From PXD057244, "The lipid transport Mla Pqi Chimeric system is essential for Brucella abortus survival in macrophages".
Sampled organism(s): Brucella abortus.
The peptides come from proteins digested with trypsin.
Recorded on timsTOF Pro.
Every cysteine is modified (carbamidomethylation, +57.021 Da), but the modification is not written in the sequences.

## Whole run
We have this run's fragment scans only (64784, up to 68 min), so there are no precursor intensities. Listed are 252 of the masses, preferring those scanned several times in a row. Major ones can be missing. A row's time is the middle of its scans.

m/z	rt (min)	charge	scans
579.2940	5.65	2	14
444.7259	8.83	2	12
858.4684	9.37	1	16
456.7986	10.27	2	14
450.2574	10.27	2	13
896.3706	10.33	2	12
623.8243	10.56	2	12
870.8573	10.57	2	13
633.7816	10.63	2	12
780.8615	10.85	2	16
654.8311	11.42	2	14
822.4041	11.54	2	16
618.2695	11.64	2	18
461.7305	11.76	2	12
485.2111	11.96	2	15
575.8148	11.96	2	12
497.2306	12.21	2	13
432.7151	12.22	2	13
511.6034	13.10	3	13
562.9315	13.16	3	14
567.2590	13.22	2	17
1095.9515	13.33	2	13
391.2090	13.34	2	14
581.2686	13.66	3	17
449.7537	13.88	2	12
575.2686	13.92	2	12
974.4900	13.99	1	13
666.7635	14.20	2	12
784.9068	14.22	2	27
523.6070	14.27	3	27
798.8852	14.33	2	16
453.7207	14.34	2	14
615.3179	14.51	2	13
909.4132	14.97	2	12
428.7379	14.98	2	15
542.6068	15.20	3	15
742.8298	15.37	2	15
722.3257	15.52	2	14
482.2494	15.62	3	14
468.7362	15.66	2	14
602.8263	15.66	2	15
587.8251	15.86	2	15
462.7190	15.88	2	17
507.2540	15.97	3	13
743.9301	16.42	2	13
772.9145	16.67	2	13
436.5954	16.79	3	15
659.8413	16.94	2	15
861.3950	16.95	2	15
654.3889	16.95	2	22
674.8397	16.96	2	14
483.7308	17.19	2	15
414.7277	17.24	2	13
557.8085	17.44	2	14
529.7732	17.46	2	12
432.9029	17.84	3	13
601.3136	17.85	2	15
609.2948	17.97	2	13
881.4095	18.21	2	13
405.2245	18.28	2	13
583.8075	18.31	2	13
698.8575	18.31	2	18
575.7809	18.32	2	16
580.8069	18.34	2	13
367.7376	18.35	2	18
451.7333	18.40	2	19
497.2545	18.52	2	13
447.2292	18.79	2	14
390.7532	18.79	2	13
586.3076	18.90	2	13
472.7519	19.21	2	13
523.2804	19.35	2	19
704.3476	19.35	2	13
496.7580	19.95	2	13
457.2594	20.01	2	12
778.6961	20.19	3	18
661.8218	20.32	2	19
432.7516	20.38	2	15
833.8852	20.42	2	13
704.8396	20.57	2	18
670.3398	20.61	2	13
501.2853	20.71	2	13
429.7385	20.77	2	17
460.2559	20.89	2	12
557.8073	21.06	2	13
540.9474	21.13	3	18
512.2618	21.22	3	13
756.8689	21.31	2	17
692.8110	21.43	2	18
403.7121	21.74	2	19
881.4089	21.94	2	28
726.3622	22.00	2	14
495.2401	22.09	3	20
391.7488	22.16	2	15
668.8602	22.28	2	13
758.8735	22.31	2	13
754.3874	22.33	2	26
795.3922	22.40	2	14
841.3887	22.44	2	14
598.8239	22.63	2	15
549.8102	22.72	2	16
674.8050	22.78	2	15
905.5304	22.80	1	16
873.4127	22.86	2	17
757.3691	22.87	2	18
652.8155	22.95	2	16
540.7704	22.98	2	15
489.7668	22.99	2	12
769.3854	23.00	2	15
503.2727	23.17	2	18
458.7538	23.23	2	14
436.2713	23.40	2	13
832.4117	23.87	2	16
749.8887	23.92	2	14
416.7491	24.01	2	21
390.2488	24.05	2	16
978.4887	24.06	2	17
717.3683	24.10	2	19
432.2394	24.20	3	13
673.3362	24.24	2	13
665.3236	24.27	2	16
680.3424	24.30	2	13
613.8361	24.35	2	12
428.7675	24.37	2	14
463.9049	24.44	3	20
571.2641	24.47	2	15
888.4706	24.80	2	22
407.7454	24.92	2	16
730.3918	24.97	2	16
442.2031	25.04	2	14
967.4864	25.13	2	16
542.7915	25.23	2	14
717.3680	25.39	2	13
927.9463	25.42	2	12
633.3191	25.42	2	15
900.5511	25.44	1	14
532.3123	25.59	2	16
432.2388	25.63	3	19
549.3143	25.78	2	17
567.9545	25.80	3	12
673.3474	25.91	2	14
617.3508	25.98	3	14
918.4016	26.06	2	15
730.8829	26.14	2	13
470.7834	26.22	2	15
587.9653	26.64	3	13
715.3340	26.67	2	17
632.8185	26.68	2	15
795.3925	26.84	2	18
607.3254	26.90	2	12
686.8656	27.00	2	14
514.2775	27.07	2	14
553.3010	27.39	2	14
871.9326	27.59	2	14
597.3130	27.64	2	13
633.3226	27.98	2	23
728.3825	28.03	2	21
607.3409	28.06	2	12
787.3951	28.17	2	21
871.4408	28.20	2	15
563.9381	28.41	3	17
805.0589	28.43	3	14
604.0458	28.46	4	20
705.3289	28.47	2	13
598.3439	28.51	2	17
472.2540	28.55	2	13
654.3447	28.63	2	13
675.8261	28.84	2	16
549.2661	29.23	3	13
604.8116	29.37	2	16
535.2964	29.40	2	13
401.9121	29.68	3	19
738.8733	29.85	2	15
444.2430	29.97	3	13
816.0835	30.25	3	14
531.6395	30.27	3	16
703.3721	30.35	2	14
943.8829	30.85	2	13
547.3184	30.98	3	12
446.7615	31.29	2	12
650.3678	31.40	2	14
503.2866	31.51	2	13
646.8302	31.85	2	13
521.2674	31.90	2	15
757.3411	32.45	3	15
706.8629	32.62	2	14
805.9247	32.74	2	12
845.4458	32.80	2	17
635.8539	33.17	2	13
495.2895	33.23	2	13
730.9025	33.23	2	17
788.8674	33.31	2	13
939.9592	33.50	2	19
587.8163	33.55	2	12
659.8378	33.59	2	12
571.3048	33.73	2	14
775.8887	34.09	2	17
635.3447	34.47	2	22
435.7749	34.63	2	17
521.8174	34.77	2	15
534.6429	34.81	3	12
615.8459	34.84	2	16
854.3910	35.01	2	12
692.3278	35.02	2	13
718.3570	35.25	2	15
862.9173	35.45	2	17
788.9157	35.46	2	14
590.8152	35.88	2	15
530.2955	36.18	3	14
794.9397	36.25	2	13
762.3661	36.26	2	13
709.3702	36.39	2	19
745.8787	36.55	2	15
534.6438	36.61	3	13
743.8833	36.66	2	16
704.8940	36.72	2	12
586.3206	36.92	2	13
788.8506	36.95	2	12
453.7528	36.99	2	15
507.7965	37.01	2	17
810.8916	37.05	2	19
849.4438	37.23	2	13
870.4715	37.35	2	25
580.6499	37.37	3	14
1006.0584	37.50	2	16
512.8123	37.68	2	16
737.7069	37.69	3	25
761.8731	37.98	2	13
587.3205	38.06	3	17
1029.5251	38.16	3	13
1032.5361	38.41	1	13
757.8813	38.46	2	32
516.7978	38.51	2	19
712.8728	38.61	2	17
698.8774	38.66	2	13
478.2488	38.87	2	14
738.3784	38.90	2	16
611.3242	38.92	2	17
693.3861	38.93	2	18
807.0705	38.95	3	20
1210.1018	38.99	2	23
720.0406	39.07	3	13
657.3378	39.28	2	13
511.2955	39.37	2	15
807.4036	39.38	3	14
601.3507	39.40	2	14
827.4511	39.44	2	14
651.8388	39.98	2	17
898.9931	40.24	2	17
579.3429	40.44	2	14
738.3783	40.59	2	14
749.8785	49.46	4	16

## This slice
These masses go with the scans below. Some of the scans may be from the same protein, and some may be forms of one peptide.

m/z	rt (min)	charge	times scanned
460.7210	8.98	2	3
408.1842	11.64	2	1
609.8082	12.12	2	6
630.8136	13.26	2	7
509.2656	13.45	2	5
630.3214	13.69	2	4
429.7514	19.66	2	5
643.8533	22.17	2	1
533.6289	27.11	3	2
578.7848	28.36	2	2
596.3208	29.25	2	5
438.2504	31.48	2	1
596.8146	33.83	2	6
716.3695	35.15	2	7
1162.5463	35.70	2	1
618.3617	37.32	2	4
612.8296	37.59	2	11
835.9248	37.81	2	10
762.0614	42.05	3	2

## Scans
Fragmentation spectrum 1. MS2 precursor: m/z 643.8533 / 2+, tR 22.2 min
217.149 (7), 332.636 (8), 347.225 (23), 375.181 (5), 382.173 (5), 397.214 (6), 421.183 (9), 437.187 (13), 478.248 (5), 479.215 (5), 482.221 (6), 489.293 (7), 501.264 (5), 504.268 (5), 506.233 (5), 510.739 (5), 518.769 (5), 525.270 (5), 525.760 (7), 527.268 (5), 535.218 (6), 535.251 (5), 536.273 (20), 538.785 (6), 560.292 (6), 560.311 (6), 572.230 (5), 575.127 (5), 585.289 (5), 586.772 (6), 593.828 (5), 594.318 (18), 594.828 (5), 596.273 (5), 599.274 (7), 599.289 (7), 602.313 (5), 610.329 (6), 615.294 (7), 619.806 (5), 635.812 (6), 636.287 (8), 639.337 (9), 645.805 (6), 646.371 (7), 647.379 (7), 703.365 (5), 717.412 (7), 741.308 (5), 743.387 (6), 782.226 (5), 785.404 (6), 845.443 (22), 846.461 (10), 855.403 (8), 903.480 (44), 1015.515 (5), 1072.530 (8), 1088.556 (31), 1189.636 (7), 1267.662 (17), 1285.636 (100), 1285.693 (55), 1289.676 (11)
Candidates, best first: none found

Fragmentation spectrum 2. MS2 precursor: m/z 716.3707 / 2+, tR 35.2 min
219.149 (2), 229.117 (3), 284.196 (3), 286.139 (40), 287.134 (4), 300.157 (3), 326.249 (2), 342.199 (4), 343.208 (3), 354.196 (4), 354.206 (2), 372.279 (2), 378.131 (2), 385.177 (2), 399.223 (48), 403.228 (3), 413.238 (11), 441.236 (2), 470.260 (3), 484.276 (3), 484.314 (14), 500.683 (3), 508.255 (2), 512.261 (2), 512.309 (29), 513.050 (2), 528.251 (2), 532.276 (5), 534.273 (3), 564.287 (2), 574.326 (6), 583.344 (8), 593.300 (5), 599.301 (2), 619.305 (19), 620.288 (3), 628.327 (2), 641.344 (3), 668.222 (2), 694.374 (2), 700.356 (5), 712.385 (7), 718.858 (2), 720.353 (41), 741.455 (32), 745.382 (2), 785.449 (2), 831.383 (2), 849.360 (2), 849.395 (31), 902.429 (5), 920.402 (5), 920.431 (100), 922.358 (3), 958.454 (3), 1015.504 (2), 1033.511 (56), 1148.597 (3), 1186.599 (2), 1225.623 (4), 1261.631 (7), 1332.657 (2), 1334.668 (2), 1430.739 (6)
Candidates, best first:
* VADIIAETSEIDR [very strong, 99%]
From: Acyl carrier protein AcpXL (BruAb1_0867, Q57DQ1)
Marked peaks: y3 403.228, y4 532.276, y5 619.305, y6 720.353, y7 849.395, y8 920.431, y9 1033.511, y11 1261.631, y12 1332.657, b3 286.139, b4 399.223, b5 512.309, b6 583.344, b7 712.385, y7-H2O 831.383, y8-H2O 902.429, y9-H2O 1015.504, y9-H2O^2+ 508.255, b7-H2O 694.374, a5 484.314, internal DI 229.117, internal ADI 300.157, internal DII 342.199, internal ADII 413.238

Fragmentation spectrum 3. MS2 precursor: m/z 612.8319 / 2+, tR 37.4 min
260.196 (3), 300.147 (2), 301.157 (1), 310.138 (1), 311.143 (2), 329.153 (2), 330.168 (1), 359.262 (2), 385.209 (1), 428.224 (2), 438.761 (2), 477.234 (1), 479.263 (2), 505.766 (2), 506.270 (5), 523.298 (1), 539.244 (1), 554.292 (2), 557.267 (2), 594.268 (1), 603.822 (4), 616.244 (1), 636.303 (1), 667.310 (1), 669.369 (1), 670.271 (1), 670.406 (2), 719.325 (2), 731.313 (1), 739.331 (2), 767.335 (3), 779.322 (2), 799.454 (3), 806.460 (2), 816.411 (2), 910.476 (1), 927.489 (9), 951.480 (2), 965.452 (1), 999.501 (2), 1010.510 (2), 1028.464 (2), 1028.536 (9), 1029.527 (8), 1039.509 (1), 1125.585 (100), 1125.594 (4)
Candidates, best first:
* VPTEEYFVLK [very strong, 99%]
From: Acyl carrier protein AcpXL (BruAb1_0867, Q57DQ1)
Marked peaks: y2 260.196, y3 359.262, y7 927.489, y8 1028.536, y9 1125.585, b6 719.325, b8 965.452, y8-H2O 1010.510, y8-H2O^2+ 505.766, y9-H2O^2+ 554.292, parent-H2O^2+ 603.822

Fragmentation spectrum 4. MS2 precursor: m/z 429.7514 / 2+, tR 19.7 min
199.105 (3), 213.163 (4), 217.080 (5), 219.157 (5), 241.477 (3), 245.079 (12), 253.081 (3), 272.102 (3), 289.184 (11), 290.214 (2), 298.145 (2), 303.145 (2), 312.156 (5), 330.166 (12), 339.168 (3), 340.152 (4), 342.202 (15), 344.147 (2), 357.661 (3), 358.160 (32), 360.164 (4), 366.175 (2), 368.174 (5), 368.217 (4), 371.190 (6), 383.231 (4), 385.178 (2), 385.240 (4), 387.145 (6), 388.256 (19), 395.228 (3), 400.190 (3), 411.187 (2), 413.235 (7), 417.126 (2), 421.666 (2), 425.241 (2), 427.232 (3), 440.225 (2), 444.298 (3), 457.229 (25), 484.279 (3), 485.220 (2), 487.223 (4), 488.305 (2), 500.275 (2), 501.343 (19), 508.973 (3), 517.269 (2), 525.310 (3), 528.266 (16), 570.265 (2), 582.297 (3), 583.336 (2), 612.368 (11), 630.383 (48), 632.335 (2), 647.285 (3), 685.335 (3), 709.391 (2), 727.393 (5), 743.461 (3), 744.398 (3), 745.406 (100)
Candidates, best first:
* IDELVAAK [very strong, 99%]
From: Acyl carrier protein AcpXL (BruAb1_0867, Q57DQ1)
Marked peaks: y3 289.184, y4 388.256, y5 501.343, y6 630.383, y7 745.406, b3 358.160, y6-H2O 612.368, y7-H2O 727.393, b3-H2O 340.152, a3 330.166, internal ELV 342.202, internal DELV 457.229

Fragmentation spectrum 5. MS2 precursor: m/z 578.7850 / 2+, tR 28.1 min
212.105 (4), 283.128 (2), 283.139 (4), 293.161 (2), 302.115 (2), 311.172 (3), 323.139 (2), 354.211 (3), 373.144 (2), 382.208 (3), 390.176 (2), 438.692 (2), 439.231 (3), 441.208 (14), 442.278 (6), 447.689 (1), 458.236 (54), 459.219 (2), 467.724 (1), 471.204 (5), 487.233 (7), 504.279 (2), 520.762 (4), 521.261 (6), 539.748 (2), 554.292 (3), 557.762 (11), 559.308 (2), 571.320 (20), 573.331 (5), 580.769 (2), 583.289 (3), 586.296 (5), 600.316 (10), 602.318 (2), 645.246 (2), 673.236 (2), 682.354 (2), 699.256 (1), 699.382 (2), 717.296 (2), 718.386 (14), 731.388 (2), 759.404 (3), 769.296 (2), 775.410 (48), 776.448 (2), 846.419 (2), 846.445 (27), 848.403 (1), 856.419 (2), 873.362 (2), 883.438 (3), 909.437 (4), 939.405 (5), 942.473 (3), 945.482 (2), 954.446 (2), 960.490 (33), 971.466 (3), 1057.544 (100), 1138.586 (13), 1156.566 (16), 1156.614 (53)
Candidates, best first: unidentified
Several fragments fit a peptide of similar m/z: VPNAGFIPADR (2+), giving b3 311.172, b4 382.208, b5 439.231, y4 458.236, y5 571.320, b6 586.296, b7 699.382, y6 718.386, y7 775.410, y8 846.445, y9 960.490, y10 1057.544

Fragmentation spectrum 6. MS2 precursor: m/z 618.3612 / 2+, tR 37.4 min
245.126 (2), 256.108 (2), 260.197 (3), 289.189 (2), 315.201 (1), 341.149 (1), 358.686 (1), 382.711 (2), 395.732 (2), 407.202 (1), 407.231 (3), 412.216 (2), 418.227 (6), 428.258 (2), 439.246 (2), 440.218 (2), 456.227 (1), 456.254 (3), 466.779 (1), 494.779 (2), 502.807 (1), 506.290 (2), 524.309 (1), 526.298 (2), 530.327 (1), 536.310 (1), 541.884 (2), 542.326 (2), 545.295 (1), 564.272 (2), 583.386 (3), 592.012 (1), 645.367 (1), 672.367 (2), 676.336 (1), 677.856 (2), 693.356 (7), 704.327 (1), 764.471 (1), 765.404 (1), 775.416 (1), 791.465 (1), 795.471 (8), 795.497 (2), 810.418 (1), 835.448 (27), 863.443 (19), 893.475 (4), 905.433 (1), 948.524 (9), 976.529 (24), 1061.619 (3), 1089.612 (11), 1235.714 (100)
Candidates, best first:
* ALDRYPFLLK [very strong, 99%]
From: CydA, cytochrome d ubiquinol oxidase, subunit I (cydA, Q577R6)
Marked peaks: y2 260.197, y8^2+ 526.298, b4 456.254, b6^2+ 358.686, b7 863.443, b8 976.529, b9 1089.612, b9-H2O^2+ 536.310, a4 428.258, a7 835.448, a8 948.524, a9 1061.619, parent 1235.714
Further peaks fit a co-eluting peptide: EVLTVFQEAAK (2+), giving y3 289.189, y4 418.227, y6 693.356, y8 893.475

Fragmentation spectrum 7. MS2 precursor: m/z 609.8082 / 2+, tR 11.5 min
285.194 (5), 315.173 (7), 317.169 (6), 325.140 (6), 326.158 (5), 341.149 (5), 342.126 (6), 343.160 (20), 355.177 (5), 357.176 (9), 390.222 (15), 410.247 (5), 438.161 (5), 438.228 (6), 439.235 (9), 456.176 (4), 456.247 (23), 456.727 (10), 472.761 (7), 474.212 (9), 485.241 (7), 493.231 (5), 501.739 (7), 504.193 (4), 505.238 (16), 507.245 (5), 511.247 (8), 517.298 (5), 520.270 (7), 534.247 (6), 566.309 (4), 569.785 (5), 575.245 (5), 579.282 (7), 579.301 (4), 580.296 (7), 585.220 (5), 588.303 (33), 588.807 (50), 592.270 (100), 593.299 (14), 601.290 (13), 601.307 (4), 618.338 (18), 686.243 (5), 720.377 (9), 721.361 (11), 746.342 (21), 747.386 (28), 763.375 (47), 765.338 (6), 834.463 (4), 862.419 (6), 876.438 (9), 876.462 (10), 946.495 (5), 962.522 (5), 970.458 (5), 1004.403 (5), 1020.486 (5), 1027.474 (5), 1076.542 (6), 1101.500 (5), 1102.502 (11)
Candidates, best first: no reliable match

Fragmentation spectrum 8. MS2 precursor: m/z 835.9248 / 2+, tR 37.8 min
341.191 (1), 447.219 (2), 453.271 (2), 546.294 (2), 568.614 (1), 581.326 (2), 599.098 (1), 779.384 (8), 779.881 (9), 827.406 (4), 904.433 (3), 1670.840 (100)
Candidates, best first:
* IPLEQWTQEVNEGK [strong, 90%]
From: Acyl carrier protein AcpXL (BruAb1_0867, Q57DQ1)
Marked peaks: y4 447.219, y5 546.294, y8 904.433, y13^2+ 779.384, b4 453.271, b5 581.326, parent-NH3^2+ 827.406, parent 1670.840, y13^2+ iso1 779.881

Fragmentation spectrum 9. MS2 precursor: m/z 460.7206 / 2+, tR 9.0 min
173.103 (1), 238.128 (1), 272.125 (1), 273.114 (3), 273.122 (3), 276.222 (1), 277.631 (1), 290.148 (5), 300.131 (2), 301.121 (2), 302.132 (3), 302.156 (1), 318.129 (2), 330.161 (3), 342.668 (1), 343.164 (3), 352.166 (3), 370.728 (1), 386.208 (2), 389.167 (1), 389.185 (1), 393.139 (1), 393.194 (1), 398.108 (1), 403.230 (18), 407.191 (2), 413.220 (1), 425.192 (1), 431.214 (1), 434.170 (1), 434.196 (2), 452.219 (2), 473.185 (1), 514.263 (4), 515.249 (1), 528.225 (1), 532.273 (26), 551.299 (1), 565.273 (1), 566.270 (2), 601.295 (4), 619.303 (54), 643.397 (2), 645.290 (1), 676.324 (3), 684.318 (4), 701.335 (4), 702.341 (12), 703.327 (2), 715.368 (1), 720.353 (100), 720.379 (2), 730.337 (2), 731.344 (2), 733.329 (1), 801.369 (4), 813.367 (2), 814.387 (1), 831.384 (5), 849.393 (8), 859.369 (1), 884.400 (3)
Compared with scan 2, this peptide measures about 511.30 Da lighter. Recurring here: that scan's y3, y4, y5, y6 and y7.
Candidates, best first:
* AETSEIDR [very strong, 99%]
From: Acyl carrier protein AcpXL (BruAb1_0867, Q57DQ1)
Marked peaks: y2 290.148, y3 403.230, y4 532.273, y5 619.303, y6 720.353, y7 849.393, b3 302.132, b4 389.167, y2-NH3 273.122, y3-NH3 386.208, y4-H2O 514.263, y4-NH3 515.249, y5-H2O 601.295, y6-H2O 702.341, y6-NH3 703.327, y6-NH3^2+ 352.166, y7-H2O 831.384, internal ETS 318.129, internal TSEI 431.214

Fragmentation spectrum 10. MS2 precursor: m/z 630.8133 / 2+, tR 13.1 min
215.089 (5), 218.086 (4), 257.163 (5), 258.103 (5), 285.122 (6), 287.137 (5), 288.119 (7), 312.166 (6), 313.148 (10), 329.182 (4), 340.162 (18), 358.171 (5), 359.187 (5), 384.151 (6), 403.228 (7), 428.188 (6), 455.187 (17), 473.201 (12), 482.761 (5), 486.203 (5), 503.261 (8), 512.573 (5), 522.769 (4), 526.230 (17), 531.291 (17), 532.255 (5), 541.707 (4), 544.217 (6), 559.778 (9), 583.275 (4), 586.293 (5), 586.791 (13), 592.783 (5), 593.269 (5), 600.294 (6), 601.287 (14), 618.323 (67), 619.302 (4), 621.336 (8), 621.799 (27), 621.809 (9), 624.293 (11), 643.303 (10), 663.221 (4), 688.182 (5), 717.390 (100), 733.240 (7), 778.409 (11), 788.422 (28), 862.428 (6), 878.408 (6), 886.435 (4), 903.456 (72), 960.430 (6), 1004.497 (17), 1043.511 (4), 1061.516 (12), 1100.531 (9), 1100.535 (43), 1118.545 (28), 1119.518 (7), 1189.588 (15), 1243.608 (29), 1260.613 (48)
Candidates, best first:
* AAGGTN(deam)AVSQEVR [very strong, 99%]
From: CydA, cytochrome d ubiquinol oxidase, subunit I (cydA, Q577R6)
Marked peaks: y3 403.228, y4 531.291, y5 618.323, y6 717.390, y7 788.422, y8 903.456, y9 1004.497, y10 1061.516, y11 1118.545, y11^2+ 559.778, y12 1189.588, b5 358.171, b6 473.201, b8 643.303, y2-NH3 257.163, y5-NH3 601.287, y8-NH3 886.435, y10-H2O 1043.511, y11-H2O 1100.531, y12-H2O^2+ 586.293, y12-NH3^2+ 586.791, b5-H2O 340.162, b6-H2O 455.187, b7-H2O 526.230, parent-H2O^2+ 621.809, parent 1260.613, internal AGGT 287.137, internal TN(deam)A 288.119

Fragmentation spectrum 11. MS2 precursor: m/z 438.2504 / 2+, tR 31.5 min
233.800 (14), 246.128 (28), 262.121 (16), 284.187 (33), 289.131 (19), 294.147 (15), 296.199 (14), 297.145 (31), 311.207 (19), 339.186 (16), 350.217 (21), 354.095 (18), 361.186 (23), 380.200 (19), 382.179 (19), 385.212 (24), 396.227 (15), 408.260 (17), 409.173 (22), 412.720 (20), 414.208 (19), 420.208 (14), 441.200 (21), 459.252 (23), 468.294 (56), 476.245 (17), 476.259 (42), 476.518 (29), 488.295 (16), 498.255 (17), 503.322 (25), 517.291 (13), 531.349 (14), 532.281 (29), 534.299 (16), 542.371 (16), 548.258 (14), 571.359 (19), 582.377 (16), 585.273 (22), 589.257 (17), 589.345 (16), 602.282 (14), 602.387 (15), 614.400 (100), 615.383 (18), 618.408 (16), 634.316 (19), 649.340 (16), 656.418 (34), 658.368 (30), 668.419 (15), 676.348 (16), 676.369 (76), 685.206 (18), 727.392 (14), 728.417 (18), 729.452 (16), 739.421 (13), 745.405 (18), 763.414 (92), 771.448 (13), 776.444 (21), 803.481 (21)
Candidates, best first: unassigned

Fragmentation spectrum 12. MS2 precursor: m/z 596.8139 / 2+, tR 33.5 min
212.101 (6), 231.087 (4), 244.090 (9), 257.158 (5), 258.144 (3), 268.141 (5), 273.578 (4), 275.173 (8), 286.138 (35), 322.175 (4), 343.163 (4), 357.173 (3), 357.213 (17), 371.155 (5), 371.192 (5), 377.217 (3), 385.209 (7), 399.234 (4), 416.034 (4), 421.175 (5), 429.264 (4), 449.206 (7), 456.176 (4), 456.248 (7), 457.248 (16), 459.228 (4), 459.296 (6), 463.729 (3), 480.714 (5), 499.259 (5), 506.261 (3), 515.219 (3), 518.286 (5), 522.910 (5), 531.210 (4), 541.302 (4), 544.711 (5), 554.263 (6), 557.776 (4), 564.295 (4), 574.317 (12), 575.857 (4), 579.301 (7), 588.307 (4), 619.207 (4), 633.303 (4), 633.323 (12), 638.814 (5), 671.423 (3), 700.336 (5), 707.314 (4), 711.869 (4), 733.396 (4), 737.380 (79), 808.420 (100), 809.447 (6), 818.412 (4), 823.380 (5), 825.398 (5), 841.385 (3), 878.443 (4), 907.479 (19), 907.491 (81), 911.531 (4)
Candidates, best first:
* N(deam)GIVAYDALQK [very strong, 98%]
From: CydA, cytochrome d ubiquinol oxidase, subunit I (cydA, Q577R6)
Marked peaks: y2 275.173, y4 459.296, y5 574.317, y6 737.380, y7 808.420, y8 907.491, b3 286.138, b4 385.209, b5 456.248, a3 258.144, a4 357.213, parent-NH3^2+ 588.307, internal AYDA 421.175, internal VAYD 449.206

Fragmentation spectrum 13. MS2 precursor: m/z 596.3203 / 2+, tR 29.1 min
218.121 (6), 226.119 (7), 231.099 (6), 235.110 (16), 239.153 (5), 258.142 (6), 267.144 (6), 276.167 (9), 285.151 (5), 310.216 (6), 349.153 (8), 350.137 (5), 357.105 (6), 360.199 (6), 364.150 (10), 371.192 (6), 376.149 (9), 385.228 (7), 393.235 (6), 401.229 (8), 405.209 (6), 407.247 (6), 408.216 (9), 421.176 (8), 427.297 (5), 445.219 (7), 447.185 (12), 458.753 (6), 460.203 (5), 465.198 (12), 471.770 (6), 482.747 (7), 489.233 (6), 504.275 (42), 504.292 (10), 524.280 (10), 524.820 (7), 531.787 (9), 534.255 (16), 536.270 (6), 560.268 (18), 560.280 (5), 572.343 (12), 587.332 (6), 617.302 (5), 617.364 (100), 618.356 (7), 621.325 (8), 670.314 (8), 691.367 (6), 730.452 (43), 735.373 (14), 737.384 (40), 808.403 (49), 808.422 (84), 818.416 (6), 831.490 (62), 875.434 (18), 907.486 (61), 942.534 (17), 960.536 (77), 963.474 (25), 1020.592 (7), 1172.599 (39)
Relative to scan 12, this peptide measures about 0.99 Da lighter. Recurring here: that scan's y6, y7 and y8. Moved by the same mass: scan 12's b3 to 285.151.
Candidates, best first:
* NGIVAYDALQK [strong, 90%]
From: CydA, cytochrome d ubiquinol oxidase, subunit I (cydA, Q577R6)
Marked peaks: y6 737.384, y7 808.422, y8 907.486, y9 1020.592, b3 285.151, y2-NH3 258.142, b3-H2O 267.144

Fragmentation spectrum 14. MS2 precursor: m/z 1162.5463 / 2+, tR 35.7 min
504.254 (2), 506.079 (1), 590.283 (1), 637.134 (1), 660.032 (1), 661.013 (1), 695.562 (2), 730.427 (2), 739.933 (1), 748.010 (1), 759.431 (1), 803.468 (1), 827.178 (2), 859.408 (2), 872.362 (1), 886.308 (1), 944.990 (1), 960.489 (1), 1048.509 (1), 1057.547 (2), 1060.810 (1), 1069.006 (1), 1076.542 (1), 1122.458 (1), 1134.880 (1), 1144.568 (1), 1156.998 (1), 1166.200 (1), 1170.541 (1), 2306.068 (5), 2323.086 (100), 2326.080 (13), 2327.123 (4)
Candidates, best first: no peptide assigned

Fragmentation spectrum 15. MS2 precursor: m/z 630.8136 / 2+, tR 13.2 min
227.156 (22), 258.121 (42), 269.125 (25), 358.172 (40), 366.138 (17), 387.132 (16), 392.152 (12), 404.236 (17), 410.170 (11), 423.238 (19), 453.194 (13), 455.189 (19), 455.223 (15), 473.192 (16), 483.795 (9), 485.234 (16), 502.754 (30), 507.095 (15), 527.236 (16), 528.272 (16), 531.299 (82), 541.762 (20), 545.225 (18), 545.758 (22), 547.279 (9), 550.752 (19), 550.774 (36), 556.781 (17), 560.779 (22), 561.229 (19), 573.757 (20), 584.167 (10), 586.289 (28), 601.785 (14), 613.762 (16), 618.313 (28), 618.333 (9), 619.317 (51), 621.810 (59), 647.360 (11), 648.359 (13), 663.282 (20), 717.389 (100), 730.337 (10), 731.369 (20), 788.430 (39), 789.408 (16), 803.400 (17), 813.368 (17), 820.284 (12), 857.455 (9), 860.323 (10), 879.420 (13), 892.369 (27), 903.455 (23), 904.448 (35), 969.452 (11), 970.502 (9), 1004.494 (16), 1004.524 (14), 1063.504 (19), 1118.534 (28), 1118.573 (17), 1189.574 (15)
The same precursor as scan 10 and at about the same time. Recurring here: scan 10's y4, y5, y6, y7, y8, y9, y11 and y12.
Candidates, best first:
* AAGGTN(deam)AVSQEVR [very strong, 99%]
From: CydA, cytochrome d ubiquinol oxidase, subunit I (cydA, Q577R6)
Marked peaks: y4 531.299, y5 618.313, y6 717.389, y7 788.430, y8 903.455, y9 1004.494, y9^2+ 502.754, y11 1118.534, y12 1189.574, b5 358.172, b6 473.192, b9 730.337, y11-H2O^2+ 550.774, y12-H2O^2+ 586.289, b6-H2O 455.189, parent-H2O^2+ 621.810

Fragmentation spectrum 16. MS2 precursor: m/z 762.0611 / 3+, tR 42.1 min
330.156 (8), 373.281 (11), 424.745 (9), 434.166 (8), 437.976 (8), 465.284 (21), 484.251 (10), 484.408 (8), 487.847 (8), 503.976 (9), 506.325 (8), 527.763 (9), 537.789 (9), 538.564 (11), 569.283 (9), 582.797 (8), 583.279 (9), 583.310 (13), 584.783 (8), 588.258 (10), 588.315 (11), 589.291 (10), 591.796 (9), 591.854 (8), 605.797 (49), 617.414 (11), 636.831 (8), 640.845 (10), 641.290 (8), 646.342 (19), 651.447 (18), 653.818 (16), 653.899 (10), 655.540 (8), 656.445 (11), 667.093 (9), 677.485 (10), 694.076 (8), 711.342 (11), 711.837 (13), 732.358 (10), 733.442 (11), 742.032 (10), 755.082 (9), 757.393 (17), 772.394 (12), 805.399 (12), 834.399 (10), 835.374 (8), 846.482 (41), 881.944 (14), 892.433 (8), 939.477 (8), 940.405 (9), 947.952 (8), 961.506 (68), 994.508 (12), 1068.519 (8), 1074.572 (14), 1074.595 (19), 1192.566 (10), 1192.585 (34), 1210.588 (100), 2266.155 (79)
Candidates, best first: no reliable match

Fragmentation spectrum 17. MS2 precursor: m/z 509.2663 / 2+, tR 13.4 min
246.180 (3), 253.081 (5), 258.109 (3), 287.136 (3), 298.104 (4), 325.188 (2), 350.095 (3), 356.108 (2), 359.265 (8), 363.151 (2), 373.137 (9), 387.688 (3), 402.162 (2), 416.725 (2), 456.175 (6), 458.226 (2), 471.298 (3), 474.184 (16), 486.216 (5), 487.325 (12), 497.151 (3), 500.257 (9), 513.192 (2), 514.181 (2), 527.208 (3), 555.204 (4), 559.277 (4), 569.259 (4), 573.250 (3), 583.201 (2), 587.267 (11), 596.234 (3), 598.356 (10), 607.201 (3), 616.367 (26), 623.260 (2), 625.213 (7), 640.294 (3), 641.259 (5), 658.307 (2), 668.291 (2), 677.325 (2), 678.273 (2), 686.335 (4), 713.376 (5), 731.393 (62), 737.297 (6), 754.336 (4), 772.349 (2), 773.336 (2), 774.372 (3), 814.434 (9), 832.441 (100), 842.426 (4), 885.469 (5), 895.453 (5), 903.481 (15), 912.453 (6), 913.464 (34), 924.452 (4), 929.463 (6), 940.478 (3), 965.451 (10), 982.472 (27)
Candidates, best first:
* NATDEQIVK [very strong, 99%]
From: CydA, cytochrome d ubiquinol oxidase, subunit I (cydA, Q577R6)
Marked peaks: y2 246.180, y3 359.265, y4 487.325, y5 616.367, y6 731.393, y7 832.441, y7^2+ 416.725, y8 903.481, b3 287.136, b4 402.162, b7 772.349, y5-H2O 598.356, y6-H2O 713.376, y7-H2O 814.434, y8-H2O 885.469, b5-H2O 513.192, b5-NH3 514.181, b6-H2O 641.259, b7-H2O 754.336, parent-H2O^2+ 500.257, internal EQ 258.109, internal DEQ 373.137, internal TDEQ 474.184

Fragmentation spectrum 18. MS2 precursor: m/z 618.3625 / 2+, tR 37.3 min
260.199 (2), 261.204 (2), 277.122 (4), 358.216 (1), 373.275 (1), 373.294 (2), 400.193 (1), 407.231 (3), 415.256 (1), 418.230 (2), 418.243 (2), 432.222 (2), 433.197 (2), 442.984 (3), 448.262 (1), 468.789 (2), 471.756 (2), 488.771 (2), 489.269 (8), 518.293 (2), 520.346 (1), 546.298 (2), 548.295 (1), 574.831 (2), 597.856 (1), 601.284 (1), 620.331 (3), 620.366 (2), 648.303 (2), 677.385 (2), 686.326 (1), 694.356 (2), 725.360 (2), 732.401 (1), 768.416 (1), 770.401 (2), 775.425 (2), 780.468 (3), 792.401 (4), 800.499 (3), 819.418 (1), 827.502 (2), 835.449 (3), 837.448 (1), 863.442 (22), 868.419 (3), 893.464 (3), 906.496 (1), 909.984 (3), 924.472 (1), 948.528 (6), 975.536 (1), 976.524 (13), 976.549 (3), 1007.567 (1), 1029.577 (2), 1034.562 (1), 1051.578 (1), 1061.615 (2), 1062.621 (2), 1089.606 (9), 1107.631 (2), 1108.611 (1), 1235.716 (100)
The same precursor as scan 6 and at about the same time. Recurring here: scan 6's b7, b8, b9 and y2.
Candidates, best first:
* ALDRYPFLLK [very strong, 99%]
From: CydA, cytochrome d ubiquinol oxidase, subunit I (cydA, Q577R6)
Marked peaks: y2 260.199, y3 373.275, y4 520.346, y6 780.468, y7^2+ 468.789, y8 1051.578, b7 863.442, b7^2+ 432.222, b8 976.524, b8^2+ 488.771, b9 1089.606, y8-NH3 1034.562, a7 835.449, a8 948.528, a9 1061.615, parent 1235.716, a9 iso1 1062.621

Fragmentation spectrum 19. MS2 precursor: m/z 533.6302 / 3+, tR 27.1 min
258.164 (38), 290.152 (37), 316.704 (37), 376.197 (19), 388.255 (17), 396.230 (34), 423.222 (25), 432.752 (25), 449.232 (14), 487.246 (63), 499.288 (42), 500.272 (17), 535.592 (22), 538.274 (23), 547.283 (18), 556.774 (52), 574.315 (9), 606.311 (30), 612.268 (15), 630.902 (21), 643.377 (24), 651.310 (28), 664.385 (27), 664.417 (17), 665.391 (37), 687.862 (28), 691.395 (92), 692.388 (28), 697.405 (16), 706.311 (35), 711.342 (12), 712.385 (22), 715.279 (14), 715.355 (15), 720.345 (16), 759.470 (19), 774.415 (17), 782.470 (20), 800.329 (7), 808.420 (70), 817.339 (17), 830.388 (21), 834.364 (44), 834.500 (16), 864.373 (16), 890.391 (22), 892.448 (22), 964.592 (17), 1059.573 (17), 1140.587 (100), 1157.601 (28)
Candidates, best first:
* HIRN(deam)GIVAYDALQK [weak, 40%]
* something else [weak, 60%]
From: CydA, cytochrome d ubiquinol oxidase, subunit I (cydA, Q577R6), if the peptide is right
Marked peaks: y3 388.255, y5 574.315, y7 808.420, b5^2+ 290.152, b6 692.388, b7^2+ 396.230, b10 1140.587, b11^2+ 606.311, y6-NH3 720.345, y10-H2O 1059.573, b7-NH3 774.415, a6 664.385

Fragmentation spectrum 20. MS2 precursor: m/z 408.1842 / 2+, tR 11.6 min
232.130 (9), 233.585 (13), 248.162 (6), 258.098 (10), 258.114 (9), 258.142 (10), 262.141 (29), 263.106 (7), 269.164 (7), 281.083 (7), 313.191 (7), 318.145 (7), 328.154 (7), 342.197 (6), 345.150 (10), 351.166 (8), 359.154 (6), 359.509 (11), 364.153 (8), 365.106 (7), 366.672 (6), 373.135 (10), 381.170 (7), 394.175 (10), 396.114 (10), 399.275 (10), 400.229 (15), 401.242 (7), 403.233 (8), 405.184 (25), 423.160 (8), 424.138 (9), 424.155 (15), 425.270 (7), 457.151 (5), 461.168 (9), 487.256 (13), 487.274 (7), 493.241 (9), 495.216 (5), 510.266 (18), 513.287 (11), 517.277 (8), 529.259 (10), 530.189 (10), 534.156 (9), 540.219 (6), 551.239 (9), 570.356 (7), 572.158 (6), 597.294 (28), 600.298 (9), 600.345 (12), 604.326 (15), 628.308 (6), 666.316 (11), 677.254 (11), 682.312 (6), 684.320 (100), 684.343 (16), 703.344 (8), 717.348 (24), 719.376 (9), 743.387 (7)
Candidates, best first:
* MSSTFDK [strong, 95%]
From: Acyl carrier protein AcpXL (BruAb1_0867, Q57DQ1)
Marked peaks: y2 262.141, y4 510.266, y5 597.294, y6 684.320, y6-H2O 666.316, internal TFD 364.153

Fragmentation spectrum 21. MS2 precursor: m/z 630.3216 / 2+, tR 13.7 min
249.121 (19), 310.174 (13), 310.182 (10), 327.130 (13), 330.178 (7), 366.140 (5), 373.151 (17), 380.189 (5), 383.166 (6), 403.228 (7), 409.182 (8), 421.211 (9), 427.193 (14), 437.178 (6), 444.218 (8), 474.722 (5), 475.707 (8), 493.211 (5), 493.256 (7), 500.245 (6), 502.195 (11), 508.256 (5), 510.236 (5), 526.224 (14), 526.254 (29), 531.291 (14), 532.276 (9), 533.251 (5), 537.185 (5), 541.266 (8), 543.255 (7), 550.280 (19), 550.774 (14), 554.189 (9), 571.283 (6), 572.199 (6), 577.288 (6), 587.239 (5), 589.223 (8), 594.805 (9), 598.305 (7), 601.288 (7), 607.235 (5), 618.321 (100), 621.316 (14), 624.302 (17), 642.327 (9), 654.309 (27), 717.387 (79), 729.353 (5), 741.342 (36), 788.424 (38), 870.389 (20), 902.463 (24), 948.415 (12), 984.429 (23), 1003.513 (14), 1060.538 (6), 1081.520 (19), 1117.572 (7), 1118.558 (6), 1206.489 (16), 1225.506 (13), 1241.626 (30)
Against scan 10, the neutral mass is about 0.98 Da lighter. Recurring here: that scan's y3, y4, y5, y6 and y7. Moved by the same mass: scan 10's b8 to 642.327, y8 to 902.463, y9 to 1003.513, y10 to 1060.538, y11 to 1117.572.
Candidates, best first:
* AAGGTNAVSQEVR [very strong, 99%]
From: CydA, cytochrome d ubiquinol oxidase, subunit I (cydA, Q577R6)
Marked peaks: y3 403.228, y4 531.291, y5 618.321, y6 717.387, y7 788.424, y8 902.463, y9 1003.513, y10 1060.538, y11 1117.572, y12^2+ 594.805, b7 543.255, b8 642.327, b9 729.353, y5-NH3 601.288, y9-H2O^2+ 493.256, y11-H2O^2+ 550.280, y11-NH3^2+ 550.774, b7-NH3 526.224, b8-H2O 624.302, parent-H2O^2+ 621.316
Further peaks fit a co-eluting peptide: EFNESQSEYK (2+), giving y2 310.174, y4 526.254, b5 607.235, y5 654.309, y6 741.342, y7 870.389, y8 984.429

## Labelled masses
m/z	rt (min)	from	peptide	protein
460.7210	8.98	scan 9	AETSEIDR	Acyl carrier protein AcpXL (Q57DQ1)
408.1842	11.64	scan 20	MSSTFDK	Acyl carrier protein AcpXL (Q57DQ1)
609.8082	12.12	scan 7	unassigned	-
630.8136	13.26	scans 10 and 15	AAGGTN(deam)AVSQEVR	cydA
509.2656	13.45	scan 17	NATDEQIVK	cydA
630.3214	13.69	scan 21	AAGGTNAVSQEVR	cydA
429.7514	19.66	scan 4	IDELVAAK	Acyl carrier protein AcpXL (Q57DQ1)
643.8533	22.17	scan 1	unassigned	-
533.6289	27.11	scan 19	HIRN(deam)GIVAYDALQK (only a guess)	cydA, if the peptide is right
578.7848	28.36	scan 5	unassigned	-
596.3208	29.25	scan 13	NGIVAYDALQK	cydA
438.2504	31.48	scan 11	unassigned	-
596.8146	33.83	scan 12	N(deam)GIVAYDALQK	cydA
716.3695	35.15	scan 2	VADIIAETSEIDR	Acyl carrier protein AcpXL (Q57DQ1)
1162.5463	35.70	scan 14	unassigned	-
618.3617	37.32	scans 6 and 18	ALDRYPFLLK	cydA
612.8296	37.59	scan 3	VPTEEYFVLK	Acyl carrier protein AcpXL (Q57DQ1)
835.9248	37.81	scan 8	IPLEQWTQEVNEGK	Acyl carrier protein AcpXL (Q57DQ1)
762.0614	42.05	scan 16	unassigned	-

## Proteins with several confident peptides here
- Scans 2, 3, 4, 8, 9 and 20: 6 peptides of Acyl carrier protein AcpXL (BruAb1_0867, Q57DQ1). These scans cover residues 1-20, 55-78 and 84-91 of its 93 residues.
- Scans 6, 10, 12, 13, 15, 17, 18 and 21: 4 peptides of CydA, cytochrome d ubiquinol oxidase, subunit I (cydA, Q577R6). These scans cover residues 321-331, 334-346, 371-379 and 420-429 of its 525 residues. Scan 19 may belong here too.